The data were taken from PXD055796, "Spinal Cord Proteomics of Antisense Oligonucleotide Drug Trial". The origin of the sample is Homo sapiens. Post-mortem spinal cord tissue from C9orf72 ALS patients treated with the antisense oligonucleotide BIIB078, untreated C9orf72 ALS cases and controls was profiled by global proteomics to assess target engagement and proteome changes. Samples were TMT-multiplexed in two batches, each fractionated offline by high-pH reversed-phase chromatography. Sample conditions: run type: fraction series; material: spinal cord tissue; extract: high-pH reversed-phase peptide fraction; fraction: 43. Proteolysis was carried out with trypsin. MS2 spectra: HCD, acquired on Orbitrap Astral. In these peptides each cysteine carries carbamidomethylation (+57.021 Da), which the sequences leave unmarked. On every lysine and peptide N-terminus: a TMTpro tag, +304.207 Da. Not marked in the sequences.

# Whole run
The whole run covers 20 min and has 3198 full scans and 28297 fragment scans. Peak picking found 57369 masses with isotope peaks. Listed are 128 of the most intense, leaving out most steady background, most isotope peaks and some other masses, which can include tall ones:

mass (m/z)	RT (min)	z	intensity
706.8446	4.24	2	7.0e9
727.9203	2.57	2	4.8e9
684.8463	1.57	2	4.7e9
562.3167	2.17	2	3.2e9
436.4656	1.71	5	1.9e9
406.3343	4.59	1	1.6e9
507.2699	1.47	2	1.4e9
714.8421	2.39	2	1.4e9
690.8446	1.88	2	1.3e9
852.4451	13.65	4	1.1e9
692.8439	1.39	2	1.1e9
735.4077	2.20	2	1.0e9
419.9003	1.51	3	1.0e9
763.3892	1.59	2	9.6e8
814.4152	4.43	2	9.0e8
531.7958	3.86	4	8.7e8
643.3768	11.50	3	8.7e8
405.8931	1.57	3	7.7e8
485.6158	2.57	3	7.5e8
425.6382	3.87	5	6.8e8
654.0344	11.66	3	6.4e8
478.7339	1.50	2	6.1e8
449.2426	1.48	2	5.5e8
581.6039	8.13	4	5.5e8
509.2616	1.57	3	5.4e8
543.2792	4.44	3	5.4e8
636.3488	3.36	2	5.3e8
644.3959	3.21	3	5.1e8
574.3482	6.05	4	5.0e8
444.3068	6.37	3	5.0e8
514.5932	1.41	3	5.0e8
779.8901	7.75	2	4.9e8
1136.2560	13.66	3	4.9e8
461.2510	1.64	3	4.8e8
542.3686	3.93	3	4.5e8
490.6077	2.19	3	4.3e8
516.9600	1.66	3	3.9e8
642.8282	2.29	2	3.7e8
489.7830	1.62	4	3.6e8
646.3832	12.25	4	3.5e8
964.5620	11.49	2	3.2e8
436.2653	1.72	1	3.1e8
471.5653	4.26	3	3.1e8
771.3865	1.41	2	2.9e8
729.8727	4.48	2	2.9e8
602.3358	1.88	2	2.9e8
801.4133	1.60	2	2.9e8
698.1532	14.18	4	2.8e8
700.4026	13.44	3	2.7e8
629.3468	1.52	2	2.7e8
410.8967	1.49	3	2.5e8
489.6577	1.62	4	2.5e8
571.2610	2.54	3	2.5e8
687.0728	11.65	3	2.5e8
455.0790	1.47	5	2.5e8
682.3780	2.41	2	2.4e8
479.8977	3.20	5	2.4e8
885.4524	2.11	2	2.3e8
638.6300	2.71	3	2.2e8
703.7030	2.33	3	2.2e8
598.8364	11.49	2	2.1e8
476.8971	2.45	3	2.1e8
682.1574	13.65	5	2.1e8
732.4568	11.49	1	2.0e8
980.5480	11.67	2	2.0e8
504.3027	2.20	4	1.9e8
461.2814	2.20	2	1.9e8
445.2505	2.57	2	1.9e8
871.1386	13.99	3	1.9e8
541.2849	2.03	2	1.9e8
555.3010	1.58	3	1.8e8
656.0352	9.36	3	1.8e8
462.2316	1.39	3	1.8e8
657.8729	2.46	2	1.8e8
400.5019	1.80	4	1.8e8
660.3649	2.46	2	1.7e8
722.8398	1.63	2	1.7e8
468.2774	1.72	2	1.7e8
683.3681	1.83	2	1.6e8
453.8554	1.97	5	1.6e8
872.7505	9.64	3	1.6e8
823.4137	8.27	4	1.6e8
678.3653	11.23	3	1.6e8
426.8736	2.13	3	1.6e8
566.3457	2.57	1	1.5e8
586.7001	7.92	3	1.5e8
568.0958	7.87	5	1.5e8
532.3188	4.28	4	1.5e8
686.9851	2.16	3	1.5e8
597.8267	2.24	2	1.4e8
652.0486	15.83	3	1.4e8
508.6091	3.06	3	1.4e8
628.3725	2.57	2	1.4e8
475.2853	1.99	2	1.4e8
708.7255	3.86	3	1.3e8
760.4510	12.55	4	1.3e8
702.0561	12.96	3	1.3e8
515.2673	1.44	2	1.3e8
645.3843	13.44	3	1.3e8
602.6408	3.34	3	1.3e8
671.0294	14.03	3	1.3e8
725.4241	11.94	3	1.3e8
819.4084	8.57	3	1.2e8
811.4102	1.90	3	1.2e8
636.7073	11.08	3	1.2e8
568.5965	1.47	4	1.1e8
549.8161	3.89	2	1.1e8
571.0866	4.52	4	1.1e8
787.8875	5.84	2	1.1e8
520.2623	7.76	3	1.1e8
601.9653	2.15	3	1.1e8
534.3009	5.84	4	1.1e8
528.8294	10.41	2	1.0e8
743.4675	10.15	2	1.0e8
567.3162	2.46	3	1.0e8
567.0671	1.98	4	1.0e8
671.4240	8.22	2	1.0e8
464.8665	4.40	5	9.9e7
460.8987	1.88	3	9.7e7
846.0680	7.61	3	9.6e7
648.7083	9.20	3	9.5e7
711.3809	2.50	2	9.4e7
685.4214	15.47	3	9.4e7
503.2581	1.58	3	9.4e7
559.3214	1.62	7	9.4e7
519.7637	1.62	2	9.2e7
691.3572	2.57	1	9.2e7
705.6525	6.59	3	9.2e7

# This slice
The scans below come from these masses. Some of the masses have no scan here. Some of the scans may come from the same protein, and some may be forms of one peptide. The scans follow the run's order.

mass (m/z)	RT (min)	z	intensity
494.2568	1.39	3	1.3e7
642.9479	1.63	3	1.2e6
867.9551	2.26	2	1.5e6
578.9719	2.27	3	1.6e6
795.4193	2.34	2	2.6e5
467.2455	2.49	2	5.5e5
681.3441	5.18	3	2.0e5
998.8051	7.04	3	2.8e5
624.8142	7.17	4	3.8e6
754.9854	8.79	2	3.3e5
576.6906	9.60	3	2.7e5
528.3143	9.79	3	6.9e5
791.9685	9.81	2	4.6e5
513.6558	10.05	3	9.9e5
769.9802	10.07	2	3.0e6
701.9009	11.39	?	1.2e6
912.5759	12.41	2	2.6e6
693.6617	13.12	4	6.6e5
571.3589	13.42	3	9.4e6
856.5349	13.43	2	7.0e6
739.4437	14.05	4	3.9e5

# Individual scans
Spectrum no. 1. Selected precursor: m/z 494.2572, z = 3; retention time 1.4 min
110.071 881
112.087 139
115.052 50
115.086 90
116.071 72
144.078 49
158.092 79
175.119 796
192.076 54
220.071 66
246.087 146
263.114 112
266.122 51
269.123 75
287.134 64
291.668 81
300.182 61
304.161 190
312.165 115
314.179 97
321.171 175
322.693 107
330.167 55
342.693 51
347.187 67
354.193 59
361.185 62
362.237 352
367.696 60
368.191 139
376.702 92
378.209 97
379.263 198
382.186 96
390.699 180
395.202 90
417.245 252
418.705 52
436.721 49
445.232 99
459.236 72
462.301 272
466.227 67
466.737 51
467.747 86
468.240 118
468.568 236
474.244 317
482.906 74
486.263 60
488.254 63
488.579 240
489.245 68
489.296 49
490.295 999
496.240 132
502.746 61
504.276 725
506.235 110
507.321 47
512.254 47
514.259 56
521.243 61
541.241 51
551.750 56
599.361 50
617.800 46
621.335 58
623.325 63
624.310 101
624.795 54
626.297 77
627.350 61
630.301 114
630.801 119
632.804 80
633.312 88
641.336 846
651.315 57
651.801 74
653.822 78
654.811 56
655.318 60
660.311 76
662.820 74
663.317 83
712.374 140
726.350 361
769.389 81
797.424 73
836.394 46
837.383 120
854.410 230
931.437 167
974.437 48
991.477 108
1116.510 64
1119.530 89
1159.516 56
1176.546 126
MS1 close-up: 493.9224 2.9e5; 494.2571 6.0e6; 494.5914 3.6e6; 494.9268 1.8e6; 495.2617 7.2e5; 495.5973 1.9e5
Proposed peptide: GGAPGNRGGYN[Deamidated]R 30%
Fragment ions: 490.295 (b3+), 175.119 (y1+), 362.237 (b1+), 462.301 (a3+), 488.579 (prec-NH3+++), 112.087 (immonium R-NH3), 496.240 (y9++), 991.477 (y9+), 1119.530 (y11+), 158.092 (y1-NH3+), 653.822 (b11++), 269.123 (int(PGN)), 488.254 (prec-H2O+++), 551.750 (y11-NH3++), 974.437 (y9-NH3+)

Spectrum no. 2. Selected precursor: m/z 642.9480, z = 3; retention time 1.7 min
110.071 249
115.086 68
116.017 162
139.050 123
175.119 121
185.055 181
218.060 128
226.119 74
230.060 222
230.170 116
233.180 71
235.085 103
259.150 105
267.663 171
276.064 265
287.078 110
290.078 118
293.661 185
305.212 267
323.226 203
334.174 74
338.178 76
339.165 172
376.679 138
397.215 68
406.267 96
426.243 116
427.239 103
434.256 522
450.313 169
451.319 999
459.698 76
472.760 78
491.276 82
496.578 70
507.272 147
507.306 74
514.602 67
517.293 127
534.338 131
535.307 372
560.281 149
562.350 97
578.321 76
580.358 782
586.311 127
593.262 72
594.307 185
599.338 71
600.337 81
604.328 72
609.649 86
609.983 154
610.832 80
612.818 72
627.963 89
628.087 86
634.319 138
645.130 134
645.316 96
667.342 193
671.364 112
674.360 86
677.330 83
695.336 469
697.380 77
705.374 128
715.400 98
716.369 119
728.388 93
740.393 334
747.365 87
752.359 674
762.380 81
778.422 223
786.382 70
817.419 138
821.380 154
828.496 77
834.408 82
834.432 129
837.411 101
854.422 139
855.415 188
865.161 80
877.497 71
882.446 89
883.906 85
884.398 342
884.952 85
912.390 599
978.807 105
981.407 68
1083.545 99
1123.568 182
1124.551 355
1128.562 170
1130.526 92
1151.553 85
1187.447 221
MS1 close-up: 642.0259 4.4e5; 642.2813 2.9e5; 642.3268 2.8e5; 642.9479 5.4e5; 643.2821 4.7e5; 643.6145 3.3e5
Proposed peptide: ETCGCCDCEK 99%
Fragment ions: 451.319 (y1+), 580.358 (y2+), 752.359 (b4+), 912.390 (b5+), 434.256 (b1+), 695.336 (b3+), 535.307 (b2+), 884.398 (a5+), 740.393 (y3+), 305.212 (tag ion), 1187.447 (b7+), 667.342 (a3+), 855.415 (y4+), 517.293 (b2-H2O+), 837.411 (y4-H2O+), 562.350 (y2-H2O+), 406.267 (a1+), 677.330 (b3-H2O+), 507.306 (a2+)

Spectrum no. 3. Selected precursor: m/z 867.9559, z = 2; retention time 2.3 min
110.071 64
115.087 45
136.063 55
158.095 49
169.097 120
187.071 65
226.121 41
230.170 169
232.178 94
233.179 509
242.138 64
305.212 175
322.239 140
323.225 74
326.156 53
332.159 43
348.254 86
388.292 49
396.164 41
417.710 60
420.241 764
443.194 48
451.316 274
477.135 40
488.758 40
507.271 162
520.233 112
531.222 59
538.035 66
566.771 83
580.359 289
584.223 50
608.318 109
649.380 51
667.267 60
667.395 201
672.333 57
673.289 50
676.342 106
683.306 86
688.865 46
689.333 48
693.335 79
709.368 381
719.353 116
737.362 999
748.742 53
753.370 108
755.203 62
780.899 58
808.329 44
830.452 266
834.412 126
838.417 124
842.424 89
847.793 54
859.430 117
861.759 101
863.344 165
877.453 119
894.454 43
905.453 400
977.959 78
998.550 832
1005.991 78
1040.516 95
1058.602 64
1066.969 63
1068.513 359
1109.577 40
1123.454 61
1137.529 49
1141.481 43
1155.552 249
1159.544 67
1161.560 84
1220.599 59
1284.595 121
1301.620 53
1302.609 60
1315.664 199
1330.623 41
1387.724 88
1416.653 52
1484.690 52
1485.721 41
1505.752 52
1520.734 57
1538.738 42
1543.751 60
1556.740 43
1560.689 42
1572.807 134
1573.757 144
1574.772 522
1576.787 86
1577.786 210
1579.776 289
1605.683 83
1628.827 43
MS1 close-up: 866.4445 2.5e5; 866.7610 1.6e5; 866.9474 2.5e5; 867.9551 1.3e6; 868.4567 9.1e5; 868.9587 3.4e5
Proposed peptide: DSTEPAYSEK 99%
Fragment ions: 737.362 (b4+), 998.550 (y6+), 420.241 (b1+), 905.453 (b6+), 709.368 (a4+), 1068.513 (b7+), 580.359 (y2+), 451.316 (y1+), 830.452 (y4+), 1155.552 (b8+), 667.395 (y3+), 1315.664 (y9+), 305.212 (tag ion), 507.271 (b2+), 834.412 (b5+), 1284.595 (b9+), 169.097 (int(PA)), 877.453 (a6+), 859.430 (prec-NH3++), 719.353 (b4-H2O+), 608.318 (b3+), 1040.516 (a7+), 649.380 (y3-H2O+), 1137.529 (b8-H2O+), 332.159 (int(PAY)), 1109.577 (y7-H2O+)

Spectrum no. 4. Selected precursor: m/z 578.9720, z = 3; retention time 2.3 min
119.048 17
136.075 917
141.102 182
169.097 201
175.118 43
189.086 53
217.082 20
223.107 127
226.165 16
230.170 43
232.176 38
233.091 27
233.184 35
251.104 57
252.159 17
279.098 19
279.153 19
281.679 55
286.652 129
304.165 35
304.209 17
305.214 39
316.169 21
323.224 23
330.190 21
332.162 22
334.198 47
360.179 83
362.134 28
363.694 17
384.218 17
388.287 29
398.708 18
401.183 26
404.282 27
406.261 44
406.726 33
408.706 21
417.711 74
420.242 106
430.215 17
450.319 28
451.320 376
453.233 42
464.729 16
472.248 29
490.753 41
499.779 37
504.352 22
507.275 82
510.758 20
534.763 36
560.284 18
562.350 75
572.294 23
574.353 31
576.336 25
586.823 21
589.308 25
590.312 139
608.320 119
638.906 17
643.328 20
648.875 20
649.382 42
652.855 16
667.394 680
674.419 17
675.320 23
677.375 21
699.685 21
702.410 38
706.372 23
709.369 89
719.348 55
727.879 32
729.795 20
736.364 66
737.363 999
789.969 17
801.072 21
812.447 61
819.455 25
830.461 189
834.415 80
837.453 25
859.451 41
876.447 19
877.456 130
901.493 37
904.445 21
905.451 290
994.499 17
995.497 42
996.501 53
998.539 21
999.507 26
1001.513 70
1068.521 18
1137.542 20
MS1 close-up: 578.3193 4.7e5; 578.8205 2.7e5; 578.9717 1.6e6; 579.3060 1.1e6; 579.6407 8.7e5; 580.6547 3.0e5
Same neutral mass as scan 3, in a different charge state and at about the same time. The peaks in common include that scan's b4+, b5+, b6+, b7+, y1+, y3+, y4+ and y6+.
Proposed peptide: DSTEPAYSEK 99%
Fragment ions: 737.363 (b4+), 136.075 (immonium Y), 667.394 (y3+), 451.320 (y1+), 905.451 (b6+), 169.097 (int(PA)), 830.461 (y4+), 141.102 (int(PA-CO)), 590.312 (b3-H2O+), 877.456 (a6+), 223.107 (int(YS-CO)), 608.320 (b3+), 420.242 (b1+), 709.369 (a4+), 507.275 (b2+), 834.415 (b5+), 562.350 (y2-H2O+), 812.447 (y4-H2O+), 251.104 (int(YS)), 281.679 (y2-H2O++), 719.348 (b4-H2O+), 189.086 (int(ST)), 334.198 (y3++), 649.382 (y3-H2O+), 305.214 (tag ion), 901.493 (y5+), 499.779 (y6++), 406.726 (y4-H2O++), 233.091 (int(YS-H2O)), 332.162 (int(PAY)), 998.539 (y6+), 217.082 (int(SE)), 1137.542 (b8-H2O+), 1068.521 (b7+), 226.165 (y1++)

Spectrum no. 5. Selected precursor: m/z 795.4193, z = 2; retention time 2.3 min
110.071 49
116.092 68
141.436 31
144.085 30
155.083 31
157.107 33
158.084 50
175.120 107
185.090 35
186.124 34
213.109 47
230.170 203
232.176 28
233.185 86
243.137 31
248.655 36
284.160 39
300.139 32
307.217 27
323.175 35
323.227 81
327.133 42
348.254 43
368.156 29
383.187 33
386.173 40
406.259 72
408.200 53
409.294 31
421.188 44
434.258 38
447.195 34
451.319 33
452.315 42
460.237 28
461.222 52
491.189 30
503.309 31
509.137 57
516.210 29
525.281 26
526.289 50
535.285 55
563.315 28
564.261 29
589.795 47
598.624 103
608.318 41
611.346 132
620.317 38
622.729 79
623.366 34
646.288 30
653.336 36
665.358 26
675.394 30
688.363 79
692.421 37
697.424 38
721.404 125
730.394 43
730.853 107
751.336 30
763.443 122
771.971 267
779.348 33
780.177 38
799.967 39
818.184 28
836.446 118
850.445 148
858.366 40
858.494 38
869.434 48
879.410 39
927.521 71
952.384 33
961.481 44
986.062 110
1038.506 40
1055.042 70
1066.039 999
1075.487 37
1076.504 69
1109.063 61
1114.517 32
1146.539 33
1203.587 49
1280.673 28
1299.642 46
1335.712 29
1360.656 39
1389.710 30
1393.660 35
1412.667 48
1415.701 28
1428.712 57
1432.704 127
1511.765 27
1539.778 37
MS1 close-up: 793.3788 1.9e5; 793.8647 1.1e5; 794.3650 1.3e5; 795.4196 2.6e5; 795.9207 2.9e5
Proposed peptide: ESSIEECK 90%
Fragment ions: 850.445 (b5+), 611.346 (y2+), 721.404 (b4+), 406.259 (a1+), 535.285 (y6++), 869.434 (y4+), 961.481 (b6-H2O+), 608.318 (b3+), 434.258 (b1+), 451.319 (y1+)

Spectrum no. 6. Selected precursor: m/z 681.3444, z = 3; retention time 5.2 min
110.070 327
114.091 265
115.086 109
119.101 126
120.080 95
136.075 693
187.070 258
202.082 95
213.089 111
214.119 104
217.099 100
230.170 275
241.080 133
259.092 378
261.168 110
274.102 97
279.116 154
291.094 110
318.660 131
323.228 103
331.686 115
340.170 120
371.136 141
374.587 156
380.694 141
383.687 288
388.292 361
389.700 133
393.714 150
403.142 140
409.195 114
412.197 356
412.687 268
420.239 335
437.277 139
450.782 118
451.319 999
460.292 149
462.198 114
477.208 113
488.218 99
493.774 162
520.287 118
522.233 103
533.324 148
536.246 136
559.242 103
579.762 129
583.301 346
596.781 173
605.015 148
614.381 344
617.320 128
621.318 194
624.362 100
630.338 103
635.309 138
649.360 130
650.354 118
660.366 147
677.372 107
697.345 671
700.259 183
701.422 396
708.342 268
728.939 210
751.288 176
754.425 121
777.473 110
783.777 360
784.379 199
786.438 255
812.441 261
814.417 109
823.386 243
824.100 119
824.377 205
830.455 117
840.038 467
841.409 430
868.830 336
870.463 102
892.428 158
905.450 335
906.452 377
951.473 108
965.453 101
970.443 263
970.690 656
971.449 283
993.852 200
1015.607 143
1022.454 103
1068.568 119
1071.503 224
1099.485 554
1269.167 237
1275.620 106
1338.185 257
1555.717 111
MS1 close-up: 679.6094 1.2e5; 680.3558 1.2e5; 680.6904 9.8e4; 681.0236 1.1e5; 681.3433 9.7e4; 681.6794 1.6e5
Proposed peptide: DYNSGEELESYK 99%
Fragment ions: 451.319 (y1+), 136.075 (immonium Y), 697.345 (b3+), 1099.485 (b7+), 841.409 (b5+), 701.422 (y3+), 583.301 (b2+), 614.381 (y2+), 420.239 (b1+), 971.449 (b6+ iso1), 970.443 (b6+), 812.441 (y4-H2O+), 823.386 (b5-H2O+), 824.377 (b5-NH3+), 784.379 (b4+), 621.318 (y8-NH3++), 403.142 (int(SGEE)), 830.455 (y4+), 274.102 (int(SGE))

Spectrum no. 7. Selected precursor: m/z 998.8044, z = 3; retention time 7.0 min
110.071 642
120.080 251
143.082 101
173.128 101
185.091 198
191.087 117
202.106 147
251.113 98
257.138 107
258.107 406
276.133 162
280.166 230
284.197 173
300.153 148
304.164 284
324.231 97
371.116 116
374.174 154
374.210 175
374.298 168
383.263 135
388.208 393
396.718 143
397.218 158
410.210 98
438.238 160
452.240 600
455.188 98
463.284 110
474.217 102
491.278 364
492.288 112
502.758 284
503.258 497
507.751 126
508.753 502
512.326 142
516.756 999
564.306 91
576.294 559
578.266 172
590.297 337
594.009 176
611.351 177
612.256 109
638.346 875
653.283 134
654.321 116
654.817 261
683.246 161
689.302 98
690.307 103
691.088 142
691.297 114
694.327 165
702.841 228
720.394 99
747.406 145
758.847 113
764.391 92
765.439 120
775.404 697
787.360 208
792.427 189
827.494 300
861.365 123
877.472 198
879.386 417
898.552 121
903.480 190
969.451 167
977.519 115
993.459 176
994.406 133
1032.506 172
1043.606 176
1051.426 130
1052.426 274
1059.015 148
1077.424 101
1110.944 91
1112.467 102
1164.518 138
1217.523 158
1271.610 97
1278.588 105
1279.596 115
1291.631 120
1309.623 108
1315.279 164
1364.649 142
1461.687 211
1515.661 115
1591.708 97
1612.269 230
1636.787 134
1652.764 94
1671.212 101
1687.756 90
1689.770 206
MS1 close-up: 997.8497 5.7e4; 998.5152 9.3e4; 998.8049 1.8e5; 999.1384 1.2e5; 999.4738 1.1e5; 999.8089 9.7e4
Proposed peptide: GEFHQEFQPEPSLLGDSTNSGEER 99%
Fragment ions: 516.756 (b6++), 638.346 (b3+), 775.404 (b4+), 110.071 (immonium H), 452.240 (b5++), 879.386 (y8+), 258.107 (int(QE)), 388.208 (b4++), 491.278 (b2+), 590.297 (b7++), 304.164 (y2+), 120.080 (immonium F), 702.841 (b9++), 1461.687 (y14+), 787.360 (y15-NH3++), 185.091 (int(PS)), 903.480 (b5+), 284.197 (int(LLG)), 1032.506 (b6+), 694.327 (b9-NH3++), 276.133 (int(FQ)), 747.406 (a4+), 1364.649 (y13+), 1164.518 (y11+), 994.406 (y9+), 1051.426 (y10+), 507.751 (b6-H2O++), 861.365 (y8-H2O+), 654.321 (b8++), 691.297 (y6+), 758.847 (b10-NH3++), 463.284 (a2+), 1687.756 (y16+)

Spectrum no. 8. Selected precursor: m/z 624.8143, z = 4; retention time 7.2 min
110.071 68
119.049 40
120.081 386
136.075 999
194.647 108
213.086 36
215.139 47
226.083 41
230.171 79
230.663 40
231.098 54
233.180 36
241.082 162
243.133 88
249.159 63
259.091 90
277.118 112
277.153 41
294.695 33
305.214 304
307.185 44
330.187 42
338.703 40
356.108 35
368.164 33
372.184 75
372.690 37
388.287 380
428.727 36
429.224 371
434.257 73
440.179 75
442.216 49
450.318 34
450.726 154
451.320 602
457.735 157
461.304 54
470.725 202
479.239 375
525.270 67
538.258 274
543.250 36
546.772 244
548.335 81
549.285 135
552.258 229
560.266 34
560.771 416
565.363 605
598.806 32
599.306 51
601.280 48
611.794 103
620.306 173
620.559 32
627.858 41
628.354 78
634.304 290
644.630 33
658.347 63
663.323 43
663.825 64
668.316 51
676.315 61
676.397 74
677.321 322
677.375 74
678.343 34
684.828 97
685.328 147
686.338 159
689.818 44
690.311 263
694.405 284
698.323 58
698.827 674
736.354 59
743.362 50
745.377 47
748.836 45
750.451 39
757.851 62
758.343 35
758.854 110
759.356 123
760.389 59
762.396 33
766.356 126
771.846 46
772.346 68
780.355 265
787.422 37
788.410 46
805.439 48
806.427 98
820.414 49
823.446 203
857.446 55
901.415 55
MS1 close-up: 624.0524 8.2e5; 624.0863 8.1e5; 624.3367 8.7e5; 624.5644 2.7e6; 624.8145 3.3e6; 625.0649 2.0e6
Proposed peptide: EDHGRGYFEYIEENK selected as M+2 90%
Fragment ions: 136.075 (immonium Y), 698.827 (b9++ iso1), 565.363 (y2+), 451.320 (y1+), 120.081 (immonium F), 305.214 (tag ion), 694.405 (y3+), 823.446 (y4+), 686.338 (b3+), 549.285 (b2+), 806.427 (y4-NH3+), 548.335 (y2-NH3+), 440.179 (int(YFE)), 372.184 (b4++), 677.375 (y3-NH3+), 676.397 (y3-H2O+), 434.257 (b1+), 110.071 (immonium H), 658.347 (a3+), 698.323 (b9++), 743.362 (b4+), 805.439 (y4-H2O+), 689.818 (b9-NH3++), 338.703 (y3-H2O++)

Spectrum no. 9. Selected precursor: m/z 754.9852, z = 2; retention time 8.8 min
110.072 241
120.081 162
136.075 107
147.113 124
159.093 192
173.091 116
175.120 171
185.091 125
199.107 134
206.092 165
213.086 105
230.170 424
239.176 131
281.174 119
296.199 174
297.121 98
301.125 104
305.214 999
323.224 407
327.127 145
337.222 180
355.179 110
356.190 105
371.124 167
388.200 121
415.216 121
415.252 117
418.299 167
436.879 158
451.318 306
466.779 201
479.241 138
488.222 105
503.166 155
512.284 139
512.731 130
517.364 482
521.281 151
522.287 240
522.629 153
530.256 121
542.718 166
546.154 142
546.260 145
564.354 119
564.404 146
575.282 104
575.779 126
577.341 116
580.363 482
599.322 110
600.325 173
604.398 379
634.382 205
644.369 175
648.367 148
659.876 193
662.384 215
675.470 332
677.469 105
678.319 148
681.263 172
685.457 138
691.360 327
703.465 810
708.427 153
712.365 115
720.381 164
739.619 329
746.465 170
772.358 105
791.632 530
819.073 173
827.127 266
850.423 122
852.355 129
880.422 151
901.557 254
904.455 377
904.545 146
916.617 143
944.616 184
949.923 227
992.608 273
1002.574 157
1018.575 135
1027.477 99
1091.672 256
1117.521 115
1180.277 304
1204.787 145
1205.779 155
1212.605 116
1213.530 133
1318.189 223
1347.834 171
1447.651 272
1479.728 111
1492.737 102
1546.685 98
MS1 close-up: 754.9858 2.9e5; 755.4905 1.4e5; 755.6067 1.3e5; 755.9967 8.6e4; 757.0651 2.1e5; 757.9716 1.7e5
Proposed peptide: LVSVLQNK 70%
Fragment ions: 305.214 (tag ion), 703.465 (b4+), 517.364 (b2+), 604.398 (b3+), 675.470 (a4+), 451.318 (y1+), 992.608 (y6+), 1091.672 (y7+), 944.616 (b6+), 746.465 (prec-NH3++), 418.299 (b1+), 916.617 (a6+), 685.457 (b4-H2O+)

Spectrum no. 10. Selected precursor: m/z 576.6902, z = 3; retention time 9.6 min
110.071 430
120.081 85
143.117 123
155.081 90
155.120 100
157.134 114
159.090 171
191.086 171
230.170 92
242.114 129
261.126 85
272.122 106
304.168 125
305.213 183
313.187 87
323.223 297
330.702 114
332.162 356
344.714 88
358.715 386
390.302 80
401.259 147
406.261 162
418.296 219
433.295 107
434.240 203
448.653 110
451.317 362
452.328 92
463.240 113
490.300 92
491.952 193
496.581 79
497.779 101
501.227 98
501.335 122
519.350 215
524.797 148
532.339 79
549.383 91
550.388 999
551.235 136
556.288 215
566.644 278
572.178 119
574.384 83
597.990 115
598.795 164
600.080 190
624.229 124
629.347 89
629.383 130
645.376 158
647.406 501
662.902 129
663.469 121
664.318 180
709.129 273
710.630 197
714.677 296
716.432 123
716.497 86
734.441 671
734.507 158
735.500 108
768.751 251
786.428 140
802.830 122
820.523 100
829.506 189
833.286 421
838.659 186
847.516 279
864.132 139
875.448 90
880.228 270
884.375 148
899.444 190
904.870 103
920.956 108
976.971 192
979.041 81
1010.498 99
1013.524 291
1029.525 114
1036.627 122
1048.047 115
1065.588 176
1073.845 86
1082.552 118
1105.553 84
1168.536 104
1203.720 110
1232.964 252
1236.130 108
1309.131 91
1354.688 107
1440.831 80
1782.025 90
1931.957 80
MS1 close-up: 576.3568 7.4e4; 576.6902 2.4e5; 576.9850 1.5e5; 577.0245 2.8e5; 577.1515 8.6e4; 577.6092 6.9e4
Proposed peptide: TIQSIM[Oxidation]AIVK 99%
Fragment ions: 550.388 (y2+), 734.441 (b4+), 647.406 (b3+), 451.317 (y1+), 332.162 (int(IM[Oxidation]A)), 847.516 (b5+), 519.350 (b2+), 829.506 (b5-H2O+), 305.213 (tag ion), 1065.588 (b7+), 406.261 (b1+), 734.507 (y4+), 629.383 (b3-H2O+), 716.432 (b4-H2O+), 501.335 (b2-H2O+), 663.469 (y3+), 716.497 (y4-H2O+)

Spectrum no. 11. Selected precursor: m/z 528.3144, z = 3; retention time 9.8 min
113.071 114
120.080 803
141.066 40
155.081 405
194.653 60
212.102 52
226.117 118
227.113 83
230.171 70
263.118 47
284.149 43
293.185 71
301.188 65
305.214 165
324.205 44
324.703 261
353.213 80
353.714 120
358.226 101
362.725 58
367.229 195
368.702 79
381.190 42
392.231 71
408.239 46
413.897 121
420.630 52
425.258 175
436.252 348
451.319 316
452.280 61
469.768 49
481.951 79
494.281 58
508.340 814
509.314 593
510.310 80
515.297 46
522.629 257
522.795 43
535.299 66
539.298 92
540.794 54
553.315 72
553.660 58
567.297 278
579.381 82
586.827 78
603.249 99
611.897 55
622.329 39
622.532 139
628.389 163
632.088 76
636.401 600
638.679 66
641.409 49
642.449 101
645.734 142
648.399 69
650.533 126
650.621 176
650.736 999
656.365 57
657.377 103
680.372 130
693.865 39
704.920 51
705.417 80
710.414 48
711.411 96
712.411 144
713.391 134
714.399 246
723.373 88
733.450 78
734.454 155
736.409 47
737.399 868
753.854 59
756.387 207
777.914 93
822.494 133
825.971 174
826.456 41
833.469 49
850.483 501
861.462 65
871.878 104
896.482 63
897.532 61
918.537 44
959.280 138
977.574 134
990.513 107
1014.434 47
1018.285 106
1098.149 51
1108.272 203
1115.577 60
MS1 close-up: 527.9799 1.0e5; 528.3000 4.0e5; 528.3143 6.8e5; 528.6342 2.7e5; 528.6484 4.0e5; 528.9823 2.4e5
Proposed peptide: MMIGLPGAGK 99%
Fragment ions: 737.399 (b4+), 508.340 (y2+), 636.401 (y4+), 850.483 (b5+), 436.252 (b1+), 451.319 (y1+), 567.297 (b2+), 367.229 (y5++), 305.214 (tag ion), 822.494 (a5+), 680.372 (b3+), 226.117 (int(PGA)), 539.298 (a2+), 579.381 (y3+), 733.450 (y5+), 452.280 (y7++)

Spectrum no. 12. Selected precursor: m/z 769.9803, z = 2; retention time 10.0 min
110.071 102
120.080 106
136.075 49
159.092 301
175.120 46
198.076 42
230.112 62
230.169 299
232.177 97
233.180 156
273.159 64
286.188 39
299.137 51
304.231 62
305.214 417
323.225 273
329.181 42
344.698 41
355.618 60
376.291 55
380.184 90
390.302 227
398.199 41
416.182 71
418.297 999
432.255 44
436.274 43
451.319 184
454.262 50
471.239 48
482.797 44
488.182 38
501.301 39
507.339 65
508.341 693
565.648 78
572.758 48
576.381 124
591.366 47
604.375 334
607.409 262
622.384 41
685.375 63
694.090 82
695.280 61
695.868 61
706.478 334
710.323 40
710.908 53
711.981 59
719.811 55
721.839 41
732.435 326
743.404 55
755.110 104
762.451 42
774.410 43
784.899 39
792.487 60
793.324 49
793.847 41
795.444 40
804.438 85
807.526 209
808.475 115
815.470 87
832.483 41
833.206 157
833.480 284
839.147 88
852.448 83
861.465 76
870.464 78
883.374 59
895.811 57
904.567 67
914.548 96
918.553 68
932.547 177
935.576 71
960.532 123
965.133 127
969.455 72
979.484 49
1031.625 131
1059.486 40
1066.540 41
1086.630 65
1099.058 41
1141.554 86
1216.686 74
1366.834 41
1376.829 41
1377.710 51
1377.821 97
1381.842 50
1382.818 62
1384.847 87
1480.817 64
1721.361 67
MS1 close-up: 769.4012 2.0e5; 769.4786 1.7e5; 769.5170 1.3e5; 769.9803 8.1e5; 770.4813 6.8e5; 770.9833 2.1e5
Proposed peptide: LWQTVVGK 99%
Fragment ions: 418.297 (b1+), 508.341 (y2+), 305.214 (tag ion), 706.478 (y4+), 604.375 (b2+), 732.435 (b3+), 159.092 (immonium W), 833.480 (b4+), 607.409 (y3+), 390.302 (a1+), 807.526 (y5+), 451.319 (y1+), 932.547 (b5+), 1031.625 (b6+), 576.381 (a2+), 914.548 (b5-H2O+), 815.470 (b4-H2O+), 935.576 (y6+), 918.553 (y6-NH3+), 230.112 (int(QT)), 329.181 (int(QTV))

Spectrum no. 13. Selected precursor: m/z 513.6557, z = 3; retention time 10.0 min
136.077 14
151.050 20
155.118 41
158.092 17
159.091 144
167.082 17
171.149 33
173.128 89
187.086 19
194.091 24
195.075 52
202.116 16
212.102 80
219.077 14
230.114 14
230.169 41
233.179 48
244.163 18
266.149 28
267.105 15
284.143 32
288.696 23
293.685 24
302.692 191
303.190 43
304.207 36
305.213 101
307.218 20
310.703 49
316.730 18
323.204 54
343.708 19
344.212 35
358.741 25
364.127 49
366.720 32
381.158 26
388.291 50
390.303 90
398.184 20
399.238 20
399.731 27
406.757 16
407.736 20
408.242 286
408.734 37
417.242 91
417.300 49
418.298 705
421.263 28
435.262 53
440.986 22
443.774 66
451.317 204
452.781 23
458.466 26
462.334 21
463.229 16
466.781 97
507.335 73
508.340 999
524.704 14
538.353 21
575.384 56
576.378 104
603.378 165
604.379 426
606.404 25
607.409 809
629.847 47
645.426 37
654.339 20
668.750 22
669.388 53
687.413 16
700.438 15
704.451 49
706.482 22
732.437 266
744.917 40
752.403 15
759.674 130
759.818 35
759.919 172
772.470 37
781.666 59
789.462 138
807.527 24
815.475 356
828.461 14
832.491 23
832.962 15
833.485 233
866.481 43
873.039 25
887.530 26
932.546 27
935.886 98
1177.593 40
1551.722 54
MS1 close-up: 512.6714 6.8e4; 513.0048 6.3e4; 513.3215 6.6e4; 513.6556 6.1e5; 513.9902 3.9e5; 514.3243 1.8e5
Same neutral mass as scan 12, at another charge and at about the same time. Recurring here: that scan's b3+, b4+, b5+, y1+, y2+, y3+, y4+ and y5+.
Proposed peptide: LWQTVVGK 99%
Fragment ions: 508.340 (y2+), 607.409 (y3+), 418.298 (b1+), 604.379 (b2+), 815.475 (b4-H2O+), 732.437 (b3+), 833.485 (b4+), 451.317 (y1+), 159.091 (immonium W), 576.378 (a2+), 305.213 (tag ion), 390.303 (a1+), 212.102 (int(QT-H2O)), 704.451 (a3+), 304.207 (y3++), 932.546 (b5+), 807.527 (y5+), 706.482 (y4+), 202.116 (int(QT-CO)), 230.114 (int(QT))

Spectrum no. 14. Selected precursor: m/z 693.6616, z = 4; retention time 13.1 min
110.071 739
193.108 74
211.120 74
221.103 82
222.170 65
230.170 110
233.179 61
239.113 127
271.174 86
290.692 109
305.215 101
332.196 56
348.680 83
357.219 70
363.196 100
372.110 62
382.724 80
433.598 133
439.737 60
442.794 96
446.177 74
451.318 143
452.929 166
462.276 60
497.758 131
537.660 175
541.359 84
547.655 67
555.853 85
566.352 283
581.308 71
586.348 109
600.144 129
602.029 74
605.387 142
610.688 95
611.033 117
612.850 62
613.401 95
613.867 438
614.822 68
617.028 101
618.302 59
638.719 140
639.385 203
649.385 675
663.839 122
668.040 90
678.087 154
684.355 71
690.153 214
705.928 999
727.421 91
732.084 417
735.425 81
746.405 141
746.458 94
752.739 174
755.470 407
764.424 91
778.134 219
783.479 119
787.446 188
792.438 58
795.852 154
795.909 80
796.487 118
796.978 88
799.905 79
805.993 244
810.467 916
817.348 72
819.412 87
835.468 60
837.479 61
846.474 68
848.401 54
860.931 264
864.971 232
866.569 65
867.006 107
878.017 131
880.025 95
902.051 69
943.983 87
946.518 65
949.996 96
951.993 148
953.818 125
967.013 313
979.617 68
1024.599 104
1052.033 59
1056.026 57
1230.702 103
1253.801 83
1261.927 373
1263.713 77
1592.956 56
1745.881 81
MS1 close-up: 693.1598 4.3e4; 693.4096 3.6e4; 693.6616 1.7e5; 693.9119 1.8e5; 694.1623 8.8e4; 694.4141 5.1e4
Proposed peptide: KFNLDALVTHTLPFDK 99%
Fragment ions: 705.928 (b7++), 810.467 (y4+), 110.071 (immonium H), 649.385 (b6++), 613.867 (b5++), 755.470 (b8++), 566.352 (y2+), 805.993 (b9++), 451.318 (y1+), 1024.599 (y6+), 617.028 (b11+++), 305.215 (tag ion), 442.794 (b2++), 746.458 (b8-H2O++), 796.978 (b9-H2O++), 866.569 (b2-H2O+), 462.276 (y5++), 792.438 (y4-H2O+), 1592.956 (b9-H2O+)

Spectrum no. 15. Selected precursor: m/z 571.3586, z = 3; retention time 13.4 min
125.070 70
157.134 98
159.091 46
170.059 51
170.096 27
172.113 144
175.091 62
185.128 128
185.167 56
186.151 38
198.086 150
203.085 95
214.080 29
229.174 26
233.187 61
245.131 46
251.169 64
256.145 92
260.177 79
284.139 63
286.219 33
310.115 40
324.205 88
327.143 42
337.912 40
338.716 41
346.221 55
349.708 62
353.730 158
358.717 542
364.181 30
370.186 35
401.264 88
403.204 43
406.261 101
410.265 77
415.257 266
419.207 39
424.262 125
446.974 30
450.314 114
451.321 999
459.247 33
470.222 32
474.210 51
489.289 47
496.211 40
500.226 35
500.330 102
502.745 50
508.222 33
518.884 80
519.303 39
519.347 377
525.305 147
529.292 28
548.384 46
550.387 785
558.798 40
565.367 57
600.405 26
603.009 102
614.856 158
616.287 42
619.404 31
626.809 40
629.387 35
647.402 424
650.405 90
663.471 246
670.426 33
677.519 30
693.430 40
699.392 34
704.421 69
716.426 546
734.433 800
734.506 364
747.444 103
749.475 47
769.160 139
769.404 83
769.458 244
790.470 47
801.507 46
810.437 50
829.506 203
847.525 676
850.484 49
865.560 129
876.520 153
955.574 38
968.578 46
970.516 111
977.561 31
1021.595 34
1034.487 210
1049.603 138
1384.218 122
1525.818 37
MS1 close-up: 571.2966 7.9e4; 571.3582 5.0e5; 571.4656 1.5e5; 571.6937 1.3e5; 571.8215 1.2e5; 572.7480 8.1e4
Against scan 10, the neutral mass is about 15.99 Da lighter. The peaks in common include scan 10's b2+, b3+, b4+, b5+, y1+, y2+, y3+ and y4+. Shifted by that mass: that scan's b7+ to 1049.603.
Proposed peptide: TIQSIMAIVK 99%
Fragment ions: 451.321 (y1+), 734.433 (b4+), 550.387 (y2+), 847.525 (b5+), 716.426 (b4-H2O+), 647.402 (b3+), 519.347 (b2+), 734.506 (y4+), 663.471 (y3+), 829.506 (b5-H2O+), 1049.603 (b7+), 865.560 (y5+), 185.128 (int(AI)), 406.261 (b1+), 157.134 (int(AI-CO)), 203.085 (int(MA)), 175.091 (int(MA-CO)), 245.131 (int(IM)), 629.387 (b3-H2O+), 1021.595 (a7+), 619.404 (a3+)

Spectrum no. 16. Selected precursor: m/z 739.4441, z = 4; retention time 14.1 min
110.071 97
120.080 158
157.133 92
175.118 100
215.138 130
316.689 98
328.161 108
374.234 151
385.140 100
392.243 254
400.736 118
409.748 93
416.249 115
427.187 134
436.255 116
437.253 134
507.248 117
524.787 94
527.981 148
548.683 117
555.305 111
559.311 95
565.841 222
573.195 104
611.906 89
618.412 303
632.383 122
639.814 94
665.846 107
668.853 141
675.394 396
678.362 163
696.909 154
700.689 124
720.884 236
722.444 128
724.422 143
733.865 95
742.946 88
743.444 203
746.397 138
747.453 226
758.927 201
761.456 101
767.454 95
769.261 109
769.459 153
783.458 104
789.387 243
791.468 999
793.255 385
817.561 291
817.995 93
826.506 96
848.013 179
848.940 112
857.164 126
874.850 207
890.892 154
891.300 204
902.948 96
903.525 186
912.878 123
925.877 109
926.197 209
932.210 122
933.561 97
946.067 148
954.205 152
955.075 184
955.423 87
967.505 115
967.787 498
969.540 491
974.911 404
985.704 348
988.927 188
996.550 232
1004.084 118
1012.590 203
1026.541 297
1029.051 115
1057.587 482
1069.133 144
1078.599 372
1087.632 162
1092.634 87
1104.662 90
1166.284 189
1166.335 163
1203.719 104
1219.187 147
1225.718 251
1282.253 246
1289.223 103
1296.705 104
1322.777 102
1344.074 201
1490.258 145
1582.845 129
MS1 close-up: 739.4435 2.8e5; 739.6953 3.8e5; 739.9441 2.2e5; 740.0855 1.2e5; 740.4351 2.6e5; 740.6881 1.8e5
Proposed peptide: SLLEALDTILPPTRPTDKPLR 99%
Fragment ions: 791.468 (y11++), 675.394 (y15+++), 618.412 (b3+), 817.561 (y4+), 392.243 (b1+), 1225.718 (y19++), 1282.253 (y20++), 747.453 (b4+), 565.841 (y7++), 1012.590 (y15++), 955.075 (y14++), 848.013 (y12++), 946.067 (y14-H2O++), 527.981 (y11+++), 1069.133 (y16++), 1004.084 (y15-NH3++), 175.118 (y1+), 742.946 (y10++)

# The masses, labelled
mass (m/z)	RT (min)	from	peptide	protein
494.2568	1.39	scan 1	GGAPGNRGGYN[Deamidated]R (only a guess)	HNRNPU, if the peptide is right
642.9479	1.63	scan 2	ETCGCCDCEK	COL6A2
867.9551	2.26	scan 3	DSTEPAYSEK	EEF1A2
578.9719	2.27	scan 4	DSTEPAYSEK	EEF1A2
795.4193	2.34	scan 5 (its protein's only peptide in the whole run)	ESSIEECK	MSR1 (rests on one peptide)
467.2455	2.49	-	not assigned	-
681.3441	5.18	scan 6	DYNSGEELESYK	STRAP
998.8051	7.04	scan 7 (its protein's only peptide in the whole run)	GEFHQEFQPEPSLLGDSTNSGEER	LRCH1 (rests on one peptide)
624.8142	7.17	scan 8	EDHGRGYFEYIEENK selected as M+2	HNRNPU
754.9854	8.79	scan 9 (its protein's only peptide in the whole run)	LVSVLQNK (uncertain)	AARS1, if the peptide is right (rests on one peptide)
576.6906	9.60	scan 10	TIQSIM[Oxidation]AIVK	GNAI2
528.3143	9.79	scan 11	MMIGLPGAGK	HNRNPU
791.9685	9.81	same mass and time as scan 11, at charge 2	MMIGLPGAGK	HNRNPU
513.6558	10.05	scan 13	LWQTVVGK	STRAP
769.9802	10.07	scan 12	LWQTVVGK	STRAP
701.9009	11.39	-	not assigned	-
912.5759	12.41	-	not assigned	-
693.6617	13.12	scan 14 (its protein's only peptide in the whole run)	KFNLDALVTHTLPFDK	ADH4 (rests on one peptide)
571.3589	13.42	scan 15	TIQSIMAIVK	GNAI2
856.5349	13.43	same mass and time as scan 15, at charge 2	TIQSIMAIVK	GNAI2
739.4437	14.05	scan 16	SLLEALDTILPPTRPTDKPLR	EEF1A2

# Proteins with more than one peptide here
- Scans 3, 4 and 16: 2 peptides of Elongation factor 1-alpha 2 (EEF1A2, Q05639). These scans cover residues 156-165 and 227-247 of its 463 residues.
- Scans 6, 12 and 13: 2 peptides of Serine-threonine kinase receptor-associated protein (STRAP, Q9Y3F4). These scans cover residues 251-262 and 291-298 of its 350 residues.
- Scans 8 and 11: 2 peptides of Heterogeneous nuclear ribonucleoprotein U (HNRNPU, Q00839). These scans cover residues 251-265 and 501-510 of its 825 residues. Scan 1 may belong here too.